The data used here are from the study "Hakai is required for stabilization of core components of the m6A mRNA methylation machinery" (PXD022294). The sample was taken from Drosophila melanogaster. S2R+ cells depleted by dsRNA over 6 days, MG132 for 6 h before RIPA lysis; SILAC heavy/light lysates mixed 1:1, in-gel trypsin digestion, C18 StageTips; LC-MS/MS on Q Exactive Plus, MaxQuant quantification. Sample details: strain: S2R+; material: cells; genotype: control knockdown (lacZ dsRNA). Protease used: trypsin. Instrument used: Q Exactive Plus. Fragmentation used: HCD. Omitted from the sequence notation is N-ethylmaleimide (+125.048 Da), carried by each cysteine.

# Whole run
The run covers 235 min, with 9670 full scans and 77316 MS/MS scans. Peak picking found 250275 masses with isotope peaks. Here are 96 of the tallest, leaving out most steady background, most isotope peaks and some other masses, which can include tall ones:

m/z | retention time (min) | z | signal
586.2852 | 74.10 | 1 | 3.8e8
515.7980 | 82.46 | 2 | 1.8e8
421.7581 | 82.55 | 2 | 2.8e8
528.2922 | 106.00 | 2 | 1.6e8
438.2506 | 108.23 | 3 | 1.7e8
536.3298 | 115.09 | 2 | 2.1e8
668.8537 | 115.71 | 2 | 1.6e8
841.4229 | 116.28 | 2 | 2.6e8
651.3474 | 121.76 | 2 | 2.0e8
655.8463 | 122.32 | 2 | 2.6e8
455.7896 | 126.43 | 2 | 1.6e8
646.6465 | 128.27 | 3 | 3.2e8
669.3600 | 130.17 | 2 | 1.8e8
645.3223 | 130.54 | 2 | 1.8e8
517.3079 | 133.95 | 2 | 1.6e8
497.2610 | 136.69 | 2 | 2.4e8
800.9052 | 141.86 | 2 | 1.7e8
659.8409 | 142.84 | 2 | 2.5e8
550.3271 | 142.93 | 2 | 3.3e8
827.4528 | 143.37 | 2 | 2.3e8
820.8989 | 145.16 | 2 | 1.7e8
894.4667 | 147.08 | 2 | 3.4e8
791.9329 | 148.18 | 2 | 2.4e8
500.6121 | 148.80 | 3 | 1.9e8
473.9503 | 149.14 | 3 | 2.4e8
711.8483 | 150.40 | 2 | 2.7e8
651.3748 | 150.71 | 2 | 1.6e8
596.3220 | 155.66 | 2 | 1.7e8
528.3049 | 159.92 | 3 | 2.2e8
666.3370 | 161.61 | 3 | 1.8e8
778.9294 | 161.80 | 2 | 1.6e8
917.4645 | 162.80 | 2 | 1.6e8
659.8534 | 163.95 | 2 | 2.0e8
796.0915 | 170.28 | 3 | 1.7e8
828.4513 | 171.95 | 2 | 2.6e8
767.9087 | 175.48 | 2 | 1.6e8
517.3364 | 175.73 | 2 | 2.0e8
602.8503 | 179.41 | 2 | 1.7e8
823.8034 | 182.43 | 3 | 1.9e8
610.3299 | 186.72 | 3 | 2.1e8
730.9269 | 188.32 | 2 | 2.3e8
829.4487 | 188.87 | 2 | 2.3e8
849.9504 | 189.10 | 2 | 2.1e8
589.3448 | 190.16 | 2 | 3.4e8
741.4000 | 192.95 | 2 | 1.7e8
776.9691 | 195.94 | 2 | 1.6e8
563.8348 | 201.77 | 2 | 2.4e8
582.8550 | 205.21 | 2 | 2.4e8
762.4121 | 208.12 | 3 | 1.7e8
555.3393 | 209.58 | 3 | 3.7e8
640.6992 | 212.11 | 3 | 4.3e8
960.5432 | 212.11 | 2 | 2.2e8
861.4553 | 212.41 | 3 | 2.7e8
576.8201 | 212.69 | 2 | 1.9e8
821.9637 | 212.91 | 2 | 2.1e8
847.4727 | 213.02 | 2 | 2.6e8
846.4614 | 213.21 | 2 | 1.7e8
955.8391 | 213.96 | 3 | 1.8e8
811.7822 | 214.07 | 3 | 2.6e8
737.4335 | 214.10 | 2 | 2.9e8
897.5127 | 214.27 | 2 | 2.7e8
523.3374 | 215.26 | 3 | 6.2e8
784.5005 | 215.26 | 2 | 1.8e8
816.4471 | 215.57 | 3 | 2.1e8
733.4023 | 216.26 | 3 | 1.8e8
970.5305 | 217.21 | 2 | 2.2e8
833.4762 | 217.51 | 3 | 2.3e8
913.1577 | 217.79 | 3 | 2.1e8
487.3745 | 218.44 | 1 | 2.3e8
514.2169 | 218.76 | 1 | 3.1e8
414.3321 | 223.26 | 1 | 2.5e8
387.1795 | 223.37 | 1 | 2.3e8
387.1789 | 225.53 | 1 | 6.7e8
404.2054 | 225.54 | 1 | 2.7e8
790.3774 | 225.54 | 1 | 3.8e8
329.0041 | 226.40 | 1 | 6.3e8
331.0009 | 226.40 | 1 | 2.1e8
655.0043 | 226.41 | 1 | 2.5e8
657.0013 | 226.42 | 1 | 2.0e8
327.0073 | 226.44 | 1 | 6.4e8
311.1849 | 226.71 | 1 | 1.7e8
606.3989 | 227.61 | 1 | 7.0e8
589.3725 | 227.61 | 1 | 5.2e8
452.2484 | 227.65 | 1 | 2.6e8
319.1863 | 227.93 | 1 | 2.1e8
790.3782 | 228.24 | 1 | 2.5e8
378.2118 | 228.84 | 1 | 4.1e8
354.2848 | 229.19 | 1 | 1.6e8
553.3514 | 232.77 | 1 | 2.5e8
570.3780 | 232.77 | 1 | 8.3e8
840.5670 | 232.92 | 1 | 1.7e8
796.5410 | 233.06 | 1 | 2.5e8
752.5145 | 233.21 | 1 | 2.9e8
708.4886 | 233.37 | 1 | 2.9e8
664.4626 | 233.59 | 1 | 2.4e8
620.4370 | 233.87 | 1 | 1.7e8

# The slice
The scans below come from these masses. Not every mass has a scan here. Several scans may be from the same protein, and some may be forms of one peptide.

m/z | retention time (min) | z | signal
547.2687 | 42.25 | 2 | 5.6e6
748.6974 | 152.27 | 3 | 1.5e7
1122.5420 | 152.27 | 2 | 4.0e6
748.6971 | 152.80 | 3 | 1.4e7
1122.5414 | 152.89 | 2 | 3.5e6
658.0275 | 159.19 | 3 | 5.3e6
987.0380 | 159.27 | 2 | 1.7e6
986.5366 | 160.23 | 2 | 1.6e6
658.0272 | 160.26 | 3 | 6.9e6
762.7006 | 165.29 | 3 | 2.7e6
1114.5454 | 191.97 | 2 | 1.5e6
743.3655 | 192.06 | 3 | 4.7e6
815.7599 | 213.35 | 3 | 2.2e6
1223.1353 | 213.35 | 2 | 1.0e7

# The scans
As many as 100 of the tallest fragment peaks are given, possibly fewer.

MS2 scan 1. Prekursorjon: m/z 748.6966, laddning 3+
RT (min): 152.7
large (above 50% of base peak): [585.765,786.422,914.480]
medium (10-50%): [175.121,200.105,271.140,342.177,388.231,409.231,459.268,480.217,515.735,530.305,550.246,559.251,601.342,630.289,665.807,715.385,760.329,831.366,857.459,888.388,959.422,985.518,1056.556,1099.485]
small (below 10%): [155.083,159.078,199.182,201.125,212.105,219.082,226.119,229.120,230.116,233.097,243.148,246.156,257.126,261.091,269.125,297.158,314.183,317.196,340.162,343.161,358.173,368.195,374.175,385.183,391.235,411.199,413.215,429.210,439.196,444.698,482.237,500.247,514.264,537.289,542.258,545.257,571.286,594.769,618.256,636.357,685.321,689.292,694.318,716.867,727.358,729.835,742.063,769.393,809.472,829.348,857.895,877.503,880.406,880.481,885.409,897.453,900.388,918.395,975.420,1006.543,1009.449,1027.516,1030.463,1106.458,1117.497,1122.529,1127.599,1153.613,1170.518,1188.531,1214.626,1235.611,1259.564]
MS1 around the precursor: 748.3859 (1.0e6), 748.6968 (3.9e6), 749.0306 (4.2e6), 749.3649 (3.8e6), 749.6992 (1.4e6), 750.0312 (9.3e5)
Peak assignments:
175.121  y1
246.156  y2
317.196  y3
388.231  y4
459.268  y5
530.305  y6
601.342  y7
715.385  y8
786.422  y9
857.459  y10
914.480  y11
985.518  y12
1056.556  y13
1127.599  y14
1214.626  y15
200.105  b3
271.140  b4
342.177  b5
413.215  b6
542.258  b7
689.292  b8
760.329  b9
831.366  b10
888.388  b11
959.422  b12
1030.463  b13
1117.497  b14
1188.531  b15
1259.564  b16
769.393  y9-NH3
897.453  y11-NH3
1099.485  b14-H2O
1170.518  b15-H2O
243.148  a4
314.183  a5
514.264  a7
159.078  AS internal
212.105  AAS-H2O internal
219.082  M(+15.99)A internal
230.116  AAS internal
257.126  AAN internal
343.161  AAAE internal
Candidate: AAGAAAEM(+15.99)AAGAASAAAGAANAAAAAAR
Match probability: 99%

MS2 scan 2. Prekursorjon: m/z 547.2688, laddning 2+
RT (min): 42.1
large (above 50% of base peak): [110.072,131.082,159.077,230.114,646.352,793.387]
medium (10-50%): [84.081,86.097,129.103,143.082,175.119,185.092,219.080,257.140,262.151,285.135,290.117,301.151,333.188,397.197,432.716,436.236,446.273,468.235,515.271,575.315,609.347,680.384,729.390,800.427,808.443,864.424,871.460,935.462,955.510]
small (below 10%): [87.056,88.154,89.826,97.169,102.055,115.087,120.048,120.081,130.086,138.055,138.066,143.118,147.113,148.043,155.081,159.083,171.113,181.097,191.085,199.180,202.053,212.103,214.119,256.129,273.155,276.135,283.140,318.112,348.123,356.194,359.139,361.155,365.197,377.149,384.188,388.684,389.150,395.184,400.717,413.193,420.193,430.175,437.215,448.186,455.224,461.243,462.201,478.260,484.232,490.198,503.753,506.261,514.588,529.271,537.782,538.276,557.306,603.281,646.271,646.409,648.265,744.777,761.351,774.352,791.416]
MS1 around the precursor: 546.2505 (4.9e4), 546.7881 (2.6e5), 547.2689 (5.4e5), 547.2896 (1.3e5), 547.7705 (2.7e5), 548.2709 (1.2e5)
Peak assignments:
175.119  y1
262.151  y2
333.188  y3
446.273  y4
575.315  y5
646.352  y6
793.387  y7
397.197  y7 2+
864.424  y8
432.716  y8 2+
935.462  y9
468.235  y9 2+
503.753  y10 2+
159.077  b2
230.114  b3
301.151  b4
448.186  b5
648.265  b7
761.351  b8
557.306  y5-H2O
729.390  y7-CH4SO
365.197  y7-CH4SO 2+
388.684  y7-NH3 2+
800.427  y8-CH4SO
400.717  y8-CH4SO 2+
871.460  y9-CH4SO
436.236  y9-CH4SO 2+
212.103  b3-H2O
283.140  b4-H2O
384.188  b5-CH4SO
430.175  b5-H2O
455.224  b6-CH4SO
131.082  a2
273.155  a4
420.193  a5
515.271  parent-CH4SO 2+
115.087  AA-CO internal
143.082  AA internal
191.085  AM(+15.99)-CO internal
214.119  AAA internal
219.080  AM(+15.99) internal
290.117  AAM(+15.99) internal
348.123  M(+15.99)AE internal
361.155  AAAM(+15.99) internal
86.097  Imm-L/I
102.055  Imm-E
Candidate: SAAAM(+15.99)AEIASR
Match probability: 99%

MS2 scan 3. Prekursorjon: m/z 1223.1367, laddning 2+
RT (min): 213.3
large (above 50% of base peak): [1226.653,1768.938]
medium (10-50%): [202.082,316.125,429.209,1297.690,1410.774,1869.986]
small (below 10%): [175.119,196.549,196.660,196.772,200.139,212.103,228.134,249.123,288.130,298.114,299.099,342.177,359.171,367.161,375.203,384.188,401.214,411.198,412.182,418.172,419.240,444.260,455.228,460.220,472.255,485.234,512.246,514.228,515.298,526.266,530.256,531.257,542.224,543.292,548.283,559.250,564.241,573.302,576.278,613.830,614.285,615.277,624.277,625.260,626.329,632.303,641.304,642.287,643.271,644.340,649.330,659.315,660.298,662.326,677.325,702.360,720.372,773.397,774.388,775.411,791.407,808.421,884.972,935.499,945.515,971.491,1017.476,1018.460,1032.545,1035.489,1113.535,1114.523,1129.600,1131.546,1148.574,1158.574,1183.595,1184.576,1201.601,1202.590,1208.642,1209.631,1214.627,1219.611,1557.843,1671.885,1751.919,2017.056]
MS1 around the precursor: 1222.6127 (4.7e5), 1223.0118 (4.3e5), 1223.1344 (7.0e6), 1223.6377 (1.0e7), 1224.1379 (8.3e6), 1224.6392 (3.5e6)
Peak assignments:
175.119  y1
419.240  y3
548.283  y4
662.326  y5
775.411  y6
945.515  y8
1032.545  y9
1129.600  y10
1226.653  y11
613.830  y11 2+
1297.690  y12
1410.774  y13
1557.843  y14
1671.885  y15
1768.938  y16
884.972  y16 2+
1869.986  y17
935.499  y17 2+
2017.056  y18
202.082  b2
316.125  b3
429.209  b4
576.278  b5
677.325  b6
1035.489  b9
1148.574  b10
1219.611  b11
531.257  y4-NH3
1208.642  y11-H2O
1209.631  y11-NH3
1751.919  y16-NH3
298.114  b3-H2O
299.099  b3-NH3
411.198  b4-H2O
412.182  b4-NH3
559.250  b5-NH3
659.315  b6-H2O
660.298  b6-NH3
1017.476  b9-H2O
1018.460  b9-NH3
1131.546  b10-NH3
1201.601  b11-H2O
1202.590  b11-NH3
288.130  a3
401.214  a4
649.330  a6
1214.627  parent-NH3 2+
200.139  NI-CO internal
212.103  PN internal
228.134  NI internal
249.123  FT internal
342.177  NNI internal
359.171  PNF internal
375.203  NIF internal
460.220  FTPN internal
472.255  PNFL internal
543.292  PNFLA internal
Candidate: SNNIFTPNFLAPPSGIINEPFR
Match probability: 99%

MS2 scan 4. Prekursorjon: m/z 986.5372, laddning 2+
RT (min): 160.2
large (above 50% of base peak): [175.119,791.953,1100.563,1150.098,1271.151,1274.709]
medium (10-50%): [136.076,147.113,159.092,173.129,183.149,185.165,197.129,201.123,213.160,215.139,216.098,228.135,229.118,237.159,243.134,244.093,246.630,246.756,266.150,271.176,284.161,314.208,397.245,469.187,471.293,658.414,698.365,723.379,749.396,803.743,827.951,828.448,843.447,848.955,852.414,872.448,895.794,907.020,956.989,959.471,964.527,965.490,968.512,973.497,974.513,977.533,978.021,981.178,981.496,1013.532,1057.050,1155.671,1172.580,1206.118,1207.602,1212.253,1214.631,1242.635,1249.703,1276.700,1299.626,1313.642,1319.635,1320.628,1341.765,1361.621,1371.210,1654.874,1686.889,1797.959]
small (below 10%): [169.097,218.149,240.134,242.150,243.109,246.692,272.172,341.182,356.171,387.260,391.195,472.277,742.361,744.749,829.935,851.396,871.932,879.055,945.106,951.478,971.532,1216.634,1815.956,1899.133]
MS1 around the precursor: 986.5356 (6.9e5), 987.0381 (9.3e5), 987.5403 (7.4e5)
Peak assignments:
175.119  y1
723.379  y6
852.414  y7
1274.709  y11
829.935  y13 2+
213.160  b2
314.208  b3
698.365  b5
1249.703  b10
1797.959  b15
271.176  y2-NH3
185.165  a2
977.533  parent-H2O 2+
978.021  parent-NH3 2+
136.076  Imm-Y
Candidate: VLTCRPILVEQSGYIR
Match probability: 90%

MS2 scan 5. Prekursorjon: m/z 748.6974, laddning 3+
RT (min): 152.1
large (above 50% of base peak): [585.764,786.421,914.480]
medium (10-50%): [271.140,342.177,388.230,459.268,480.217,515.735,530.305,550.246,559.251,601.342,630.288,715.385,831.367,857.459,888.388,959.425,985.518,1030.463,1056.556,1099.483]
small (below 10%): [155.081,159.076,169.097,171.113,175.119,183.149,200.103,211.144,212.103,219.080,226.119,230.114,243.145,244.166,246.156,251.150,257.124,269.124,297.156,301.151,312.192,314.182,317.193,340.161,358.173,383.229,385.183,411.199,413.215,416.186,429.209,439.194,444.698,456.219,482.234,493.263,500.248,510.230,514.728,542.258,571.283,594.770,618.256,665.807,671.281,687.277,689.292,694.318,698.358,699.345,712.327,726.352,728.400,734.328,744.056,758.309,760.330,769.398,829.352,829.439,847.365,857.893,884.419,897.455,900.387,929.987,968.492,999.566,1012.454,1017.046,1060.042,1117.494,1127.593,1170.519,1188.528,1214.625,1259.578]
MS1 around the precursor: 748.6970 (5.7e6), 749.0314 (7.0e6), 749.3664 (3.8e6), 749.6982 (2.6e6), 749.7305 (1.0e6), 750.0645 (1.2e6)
The same precursor as scan 1. Recurring here: that scan's y8, y9, y10, y11, y12, y13, y14 and y15.
Peak assignments:
175.119  y1
246.156  y2
317.193  y3
388.230  y4
459.268  y5
530.305  y6
601.342  y7
715.385  y8
786.421  y9
857.459  y10
914.480  y11
985.518  y12
493.263  y12 2+
1056.556  y13
1127.593  y14
1214.625  y15
200.103  b3
271.140  b4
342.177  b5
413.215  b6
542.258  b7
689.292  b8
760.330  b9
831.367  b10
888.388  b11
959.425  b12
1030.463  b13
1117.494  b14
1188.528  b15
1259.578  b16
698.358  y8-NH3
769.398  y9-NH3
897.455  y11-NH3
968.492  y12-NH3
671.281  b8-H2O
1012.454  b13-H2O
1099.483  b14-H2O
1170.519  b15-H2O
243.145  a4
314.182  a5
159.076  AS internal
212.103  AAS-H2O internal
219.080  M(+15.99)A internal
230.114  AAS internal
257.124  AAN internal
301.151  AASA internal
Candidate: AAGAAAEM(+15.99)AAGAASAAAGAANAAAAAAR
Match probability: 99%

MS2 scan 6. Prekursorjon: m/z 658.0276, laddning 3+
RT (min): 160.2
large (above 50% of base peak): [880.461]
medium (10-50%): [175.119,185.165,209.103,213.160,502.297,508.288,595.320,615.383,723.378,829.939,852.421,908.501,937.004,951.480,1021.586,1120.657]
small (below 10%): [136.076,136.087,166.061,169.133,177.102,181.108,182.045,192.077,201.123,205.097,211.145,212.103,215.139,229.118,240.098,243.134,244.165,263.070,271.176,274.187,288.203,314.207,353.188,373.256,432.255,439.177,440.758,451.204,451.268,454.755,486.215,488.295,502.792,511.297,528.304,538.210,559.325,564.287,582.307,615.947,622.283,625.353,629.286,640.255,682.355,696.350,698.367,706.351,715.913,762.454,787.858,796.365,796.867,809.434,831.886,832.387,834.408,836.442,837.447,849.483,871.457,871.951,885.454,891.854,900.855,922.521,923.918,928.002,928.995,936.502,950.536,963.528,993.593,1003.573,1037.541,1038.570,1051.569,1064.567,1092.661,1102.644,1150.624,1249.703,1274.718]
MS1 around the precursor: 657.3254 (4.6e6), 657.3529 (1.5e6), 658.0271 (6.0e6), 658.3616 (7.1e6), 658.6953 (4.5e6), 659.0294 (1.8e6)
Same neutral mass as scan 4, at another charge and at about the same time. Recurring here: that scan's b3, b5, b10, y1, y6, y7, y11 and y13 2+.
Peak assignments:
175.119  y1
288.203  y2
451.268  y3
508.288  y4
595.320  y5
723.378  y6
852.421  y7
1064.567  y9
1274.718  y11
715.913  y12 2+
829.939  y13 2+
880.461  y14 2+
937.004  y15 2+
213.160  b2
314.207  b3
698.367  b5
908.501  b7
454.755  b7 2+
1021.586  b8
511.297  b8 2+
1120.657  b9
1249.703  b10
625.353  b10 2+
271.176  y2-NH3
706.351  y6-NH3
353.188  y6-H2O 2+
834.408  y7-H2O
871.457  y14-H2O 2+
871.951  y14-NH3 2+
928.002  y15-H2O 2+
1003.573  b8-H2O
502.297  b8-H2O 2+
1102.644  b9-H2O
185.165  a2
993.593  a8
1092.661  a9
201.123  VE-CO internal
211.145  PI internal
215.139  LT internal
229.118  VE internal
486.215  TCR internal
136.076  Imm-Y
Candidate: VLTCRPILVEQSGYIR
Match probability: 99%

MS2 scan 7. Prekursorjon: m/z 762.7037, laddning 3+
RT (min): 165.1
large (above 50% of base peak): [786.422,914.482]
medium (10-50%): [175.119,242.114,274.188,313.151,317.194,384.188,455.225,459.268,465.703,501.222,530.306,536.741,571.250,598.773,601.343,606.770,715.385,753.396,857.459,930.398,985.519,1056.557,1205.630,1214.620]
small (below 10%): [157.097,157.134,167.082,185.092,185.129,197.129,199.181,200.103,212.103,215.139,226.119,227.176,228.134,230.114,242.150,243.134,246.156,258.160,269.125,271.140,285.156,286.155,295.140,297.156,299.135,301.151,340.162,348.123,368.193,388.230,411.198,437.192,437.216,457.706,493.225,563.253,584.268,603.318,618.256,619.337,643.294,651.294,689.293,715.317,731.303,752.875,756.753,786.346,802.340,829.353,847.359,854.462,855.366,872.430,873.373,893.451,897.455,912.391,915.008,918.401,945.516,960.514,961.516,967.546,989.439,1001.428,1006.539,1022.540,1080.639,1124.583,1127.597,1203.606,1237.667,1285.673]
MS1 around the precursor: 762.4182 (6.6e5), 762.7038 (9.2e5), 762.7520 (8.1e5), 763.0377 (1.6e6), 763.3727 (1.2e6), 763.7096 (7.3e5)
Against scan 5, the neutral mass is about 42.02 Da heavier. Recurring here: that scan's y8, y9, y10, y11, y12, y13, y14 and y15. Shifted by that mass: scan 5's b4 to 313.151, b5 to 384.188, b6 to 455.225, b7 to 584.268, b8 to 731.303.
Peak assignments:
175.119  y1
246.156  y2
317.194  y3
388.230  y4
459.268  y5
530.306  y6
601.343  y7
715.385  y8
786.422  y9
857.459  y10
914.482  y11
985.519  y12
1056.557  y13
1127.597  y14
1214.620  y15
1285.673  y16
185.092  b2
242.114  b3
313.151  b4
384.188  b5
455.225  b6
584.268  b7
731.303  b8
802.340  b9
873.373  b10
930.398  b11
1001.428  b12
897.455  y11-NH3
167.082  b2-H2O
295.140  b4-H2O
437.216  b6-H2O
855.366  b10-H2O
912.391  b11-H2O
157.097  a2
285.156  a4
200.103  AGA internal
212.103  AAS-H2O internal
230.114  AAS internal
271.140  AGAA internal
301.151  AASA internal
348.123  AEM(+15.99) internal
Candidate: (+42.01)-AAGAAAEM(+15.99)AAGAASAAAGAANAAAAAAR
Match probability: 55%
Could also be: other (confidence 45%)

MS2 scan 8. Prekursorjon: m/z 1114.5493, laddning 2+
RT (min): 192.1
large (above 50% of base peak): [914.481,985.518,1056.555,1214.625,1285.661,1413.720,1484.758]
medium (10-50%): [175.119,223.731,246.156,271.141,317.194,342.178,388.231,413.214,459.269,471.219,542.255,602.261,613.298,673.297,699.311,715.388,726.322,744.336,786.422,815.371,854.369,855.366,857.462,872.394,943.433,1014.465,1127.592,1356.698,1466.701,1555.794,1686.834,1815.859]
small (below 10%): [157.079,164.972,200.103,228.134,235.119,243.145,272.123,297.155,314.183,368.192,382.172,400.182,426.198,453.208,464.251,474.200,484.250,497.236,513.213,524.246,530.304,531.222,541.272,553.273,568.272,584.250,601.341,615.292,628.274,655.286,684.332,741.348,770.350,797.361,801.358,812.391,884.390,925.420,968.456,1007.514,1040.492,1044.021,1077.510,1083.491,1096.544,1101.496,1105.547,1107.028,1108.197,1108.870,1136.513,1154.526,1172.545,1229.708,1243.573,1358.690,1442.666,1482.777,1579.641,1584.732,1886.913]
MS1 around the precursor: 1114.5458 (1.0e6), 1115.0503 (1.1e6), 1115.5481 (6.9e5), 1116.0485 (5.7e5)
Relative to scan 1, this peptide measures about 15.98 Da lighter. Recurring here: scan 1's y8, y9, y10, y11, y12, y13, y14 and y15. Moved by the same mass: that scan's b8 to 673.297, b9 to 744.336, b10 to 815.371, b11 to 872.394, b12 to 943.433.
Peak assignments:
175.119  y1
246.156  y2
317.194  y3
388.231  y4
459.269  y5
530.304  y6
601.341  y7
715.388  y8
786.422  y9
857.462  y10
914.481  y11
985.518  y12
1056.555  y13
1127.592  y14
1214.625  y15
1285.661  y16
1356.698  y17
1413.720  y18
1484.758  y19
1555.794  y20
1686.834  y21
1886.913  y23
200.103  b3
271.141  b4
342.178  b5
413.214  b6
542.255  b7
673.297  b8
744.336  b9
815.371  b10
872.394  b11
943.433  b12
1014.465  b13
1101.496  b14
1172.545  b15
1243.573  b16
1442.666  b19
524.246  b7-H2O
655.286  b8-H2O
726.322  b9-H2O
797.361  b10-H2O
925.420  b12-H2O
1083.491  b14-H2O
1154.526  b15-H2O
243.145  a4
314.183  a5
1105.547  parent-H2O 2+
272.123  AAE internal
Candidate: AAGAAAEMAAGAASAAAGAANAAAAAAR
Match probability: 99%

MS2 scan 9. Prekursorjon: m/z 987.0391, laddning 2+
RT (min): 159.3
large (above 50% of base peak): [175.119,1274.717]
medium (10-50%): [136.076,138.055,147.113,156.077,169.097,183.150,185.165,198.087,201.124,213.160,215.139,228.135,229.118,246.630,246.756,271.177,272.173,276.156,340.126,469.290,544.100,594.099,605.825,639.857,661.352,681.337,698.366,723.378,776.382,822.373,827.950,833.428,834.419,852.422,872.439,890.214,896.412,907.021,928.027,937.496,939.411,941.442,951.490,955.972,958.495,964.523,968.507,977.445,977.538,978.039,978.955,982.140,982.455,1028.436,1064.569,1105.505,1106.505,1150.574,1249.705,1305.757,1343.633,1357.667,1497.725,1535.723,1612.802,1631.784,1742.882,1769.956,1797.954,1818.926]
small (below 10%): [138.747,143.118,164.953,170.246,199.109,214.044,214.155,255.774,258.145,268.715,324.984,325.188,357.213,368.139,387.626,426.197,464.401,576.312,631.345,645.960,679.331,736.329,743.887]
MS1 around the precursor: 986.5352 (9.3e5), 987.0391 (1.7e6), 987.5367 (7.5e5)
Peak assignments:
175.119  y1
723.378  y6
852.422  y7
951.490  y8
1064.569  y9
1274.717  y11
213.160  b2
698.366  b5
1249.705  b10
1797.954  b15
271.177  y2-NH3
834.419  y7-H2O
1742.882  y14-NH3
681.337  b5-NH3
185.165  a2
1769.956  a15
977.538  parent-H2O 2+
136.076  Imm-Y
978.039  parent-H2O 2+ iso1
Candidate: VLTCRPILVEQSGYIR picked at isotope +1
Match probability: 90%

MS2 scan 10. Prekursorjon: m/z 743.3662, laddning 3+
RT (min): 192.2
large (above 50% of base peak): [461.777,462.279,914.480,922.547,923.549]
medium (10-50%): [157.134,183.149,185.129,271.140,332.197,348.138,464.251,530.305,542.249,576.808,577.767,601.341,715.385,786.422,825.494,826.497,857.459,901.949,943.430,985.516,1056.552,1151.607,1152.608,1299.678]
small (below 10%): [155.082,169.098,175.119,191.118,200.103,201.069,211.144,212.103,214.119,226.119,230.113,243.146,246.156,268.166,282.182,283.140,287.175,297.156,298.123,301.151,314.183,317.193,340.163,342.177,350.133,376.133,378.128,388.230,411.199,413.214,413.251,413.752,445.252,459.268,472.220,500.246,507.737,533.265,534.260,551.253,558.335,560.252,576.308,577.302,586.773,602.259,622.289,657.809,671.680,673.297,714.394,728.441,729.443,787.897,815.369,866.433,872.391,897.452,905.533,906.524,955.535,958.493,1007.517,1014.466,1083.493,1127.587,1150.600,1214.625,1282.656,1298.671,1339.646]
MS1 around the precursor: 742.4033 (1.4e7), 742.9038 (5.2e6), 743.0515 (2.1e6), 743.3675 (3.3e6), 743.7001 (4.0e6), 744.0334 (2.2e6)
The same neutral mass as scan 8, in a different charge state and at about the same time. The peaks in common include that scan's y8, y9, y10, y11, y12, y13, y14 and y15.
Peak assignments:
175.119  y1
246.156  y2
317.193  y3
388.230  y4
459.268  y5
530.305  y6
601.341  y7
715.385  y8
786.422  y9
857.459  y10
914.480  y11
985.516  y12
1056.552  y13
1127.587  y14
1214.625  y15
200.103  b3
271.140  b4
342.177  b5
413.214  b6
673.297  b8
815.369  b10
872.391  b11
943.430  b12
1014.466  b13
897.452  y11-NH3
1083.493  b14-H2O
243.146  a4
314.183  a5
212.103  AAS-H2O internal
214.119  AAA internal
230.113  AAS internal
301.151  AASA internal
Candidate: AAGAAAEMAAGAASAAAGAANAAAAAAR
Match probability: 99%

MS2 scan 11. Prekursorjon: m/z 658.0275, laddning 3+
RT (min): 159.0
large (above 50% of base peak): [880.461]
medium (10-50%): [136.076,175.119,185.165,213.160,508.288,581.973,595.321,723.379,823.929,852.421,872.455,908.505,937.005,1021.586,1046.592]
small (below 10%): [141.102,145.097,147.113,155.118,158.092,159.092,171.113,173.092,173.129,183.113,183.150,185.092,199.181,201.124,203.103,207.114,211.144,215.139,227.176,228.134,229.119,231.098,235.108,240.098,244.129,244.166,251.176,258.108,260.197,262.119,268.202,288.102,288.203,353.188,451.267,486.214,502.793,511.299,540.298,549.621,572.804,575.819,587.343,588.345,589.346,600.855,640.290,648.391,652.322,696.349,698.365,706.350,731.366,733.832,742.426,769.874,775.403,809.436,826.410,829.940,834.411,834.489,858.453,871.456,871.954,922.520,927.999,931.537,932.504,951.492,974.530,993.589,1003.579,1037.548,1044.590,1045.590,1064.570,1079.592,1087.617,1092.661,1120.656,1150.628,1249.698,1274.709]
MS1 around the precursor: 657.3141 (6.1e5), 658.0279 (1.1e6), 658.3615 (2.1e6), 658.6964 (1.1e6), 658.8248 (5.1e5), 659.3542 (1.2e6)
Same precursor as scan 6. Recurring here: that scan's y5, y6, y7, y9, y11, y13 2+, y14 2+ and y15 2+.
Peak assignments:
175.119  y1
288.203  y2
451.267  y3
508.288  y4
595.321  y5
723.379  y6
852.421  y7
951.492  y8
1064.570  y9
1274.709  y11
829.940  y13 2+
880.461  y14 2+
937.005  y15 2+
213.160  b2
698.365  b5
908.505  b7
1021.586  b8
511.299  b8 2+
1120.656  b9
1249.698  b10
158.092  y1-NH3
706.350  y6-NH3
353.188  y6-H2O 2+
834.411  y7-H2O
871.456  y14-H2O 2+
871.954  y14-NH3 2+
927.999  y15-H2O 2+
1003.579  b8-H2O
185.165  a2
993.589  a8
1092.661  a9
183.150  PI-CO internal
199.181  IL-CO internal
201.124  VE-CO internal
211.144  PI internal
215.139  LT internal
227.176  IL internal
229.119  VE internal
240.098  EQ-H2O internal
258.108  EQ internal
486.214  TCR internal
136.076  Imm-Y
872.455  y14-NH3 2+ iso1
Candidate: VLTCRPILVEQSGYIR
Match probability: 99%

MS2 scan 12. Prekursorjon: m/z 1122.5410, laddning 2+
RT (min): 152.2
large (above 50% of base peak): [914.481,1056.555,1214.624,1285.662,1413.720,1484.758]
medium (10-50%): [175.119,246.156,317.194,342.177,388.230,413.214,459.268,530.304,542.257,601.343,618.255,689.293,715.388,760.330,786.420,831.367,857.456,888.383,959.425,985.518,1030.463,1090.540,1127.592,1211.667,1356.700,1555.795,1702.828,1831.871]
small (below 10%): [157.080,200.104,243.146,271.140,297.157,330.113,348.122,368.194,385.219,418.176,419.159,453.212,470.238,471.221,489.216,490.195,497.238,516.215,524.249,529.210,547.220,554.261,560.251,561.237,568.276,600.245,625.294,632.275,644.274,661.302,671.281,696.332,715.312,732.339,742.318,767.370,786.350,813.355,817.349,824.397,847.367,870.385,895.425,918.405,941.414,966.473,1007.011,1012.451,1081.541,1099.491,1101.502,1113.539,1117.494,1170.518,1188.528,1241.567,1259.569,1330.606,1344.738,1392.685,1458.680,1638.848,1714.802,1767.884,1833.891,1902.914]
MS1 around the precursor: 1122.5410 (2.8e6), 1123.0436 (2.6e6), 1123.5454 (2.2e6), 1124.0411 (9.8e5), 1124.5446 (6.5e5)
The same neutral mass as scan 1, in a different charge state and at about the same time. The peaks in common include that scan's y8, y9, y10, y11, y12, y13, y14 and y15.
Peak assignments:
175.119  y1
246.156  y2
317.194  y3
388.230  y4
459.268  y5
530.304  y6
601.343  y7
715.388  y8
786.420  y9
857.456  y10
914.481  y11
985.518  y12
1056.555  y13
1127.592  y14
1214.624  y15
1285.662  y16
1356.700  y17
1413.720  y18
1484.758  y19
1555.795  y20
1702.828  y21
1831.871  y22
1902.914  y23
200.104  b3
271.140  b4
342.177  b5
413.214  b6
542.257  b7
689.293  b8
760.330  b9
831.367  b10
888.383  b11
959.425  b12
1030.463  b13
1117.494  b14
1188.528  b15
1259.569  b16
1330.606  b17
1767.884  y22-CH4SO
524.249  b7-H2O
625.294  b8-CH4SO
671.281  b8-H2O
696.332  b9-CH4SO
742.318  b9-H2O
767.370  b10-CH4SO
813.355  b10-H2O
870.385  b11-H2O
895.425  b12-CH4SO
941.414  b12-H2O
1012.451  b13-H2O
1099.491  b14-H2O
1170.518  b15-H2O
1241.567  b16-H2O
243.146  a4
385.219  a6
661.302  a8
732.339  a9
1090.540  parent-CH4SO 2+
1113.539  parent-H2O 2+
330.113  AEM(+15.99)-H2O internal
348.122  AEM(+15.99) internal
419.159  AAEM(+15.99) internal
Candidate: AAGAAAEM(+15.99)AAGAASAAAGAANAAAAAAR
Match probability: 99%

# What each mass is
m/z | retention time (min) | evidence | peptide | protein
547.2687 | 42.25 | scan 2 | SAAAM(+15.99)AEIASR | clone 2.45
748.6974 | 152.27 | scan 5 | AAGAAAEM(+15.99)AAGAASAAAGAANAAAAAAR | clone 2.45
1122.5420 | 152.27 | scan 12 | AAGAAAEM(+15.99)AAGAASAAAGAANAAAAAAR | clone 2.45
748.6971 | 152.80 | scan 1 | AAGAAAEM(+15.99)AAGAASAAAGAANAAAAAAR | clone 2.45
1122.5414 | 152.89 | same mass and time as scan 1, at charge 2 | AAGAAAEM(+15.99)AAGAASAAAGAANAAAAAAR | clone 2.45
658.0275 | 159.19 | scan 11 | VLTCRPILVEQSGYIR | clone 2.45
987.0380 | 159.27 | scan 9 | VLTCRPILVEQSGYIR picked at isotope +1 | clone 2.45
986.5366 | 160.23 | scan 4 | VLTCRPILVEQSGYIR | clone 2.45
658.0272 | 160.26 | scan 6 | VLTCRPILVEQSGYIR | clone 2.45
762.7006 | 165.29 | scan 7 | (+42.01)-AAGAAAEM(+15.99)AAGAASAAAGAANAAAAAAR (uncertain) | clone 2.45, if the peptide is right
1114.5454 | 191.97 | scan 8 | AAGAAAEMAAGAASAAAGAANAAAAAAR | clone 2.45
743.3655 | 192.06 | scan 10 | AAGAAAEMAAGAASAAAGAANAAAAAAR | clone 2.45
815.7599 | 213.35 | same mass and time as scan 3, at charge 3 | SNNIFTPNFLAPPSGIINEPFR | clone 2.45
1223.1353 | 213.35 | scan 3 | SNNIFTPNFLAPPSGIINEPFR | clone 2.45

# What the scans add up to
- Scans 1, 2, 3, 4, 5, 6, 8, 9, 10, 11 and 12: 4 peptides of Large proline-rich protein BAG6 (clone 2.45, B7Z0D3). These scans cover residues 427-464 and 513-551 of its 1346 residues. Scan 7 may belong here too.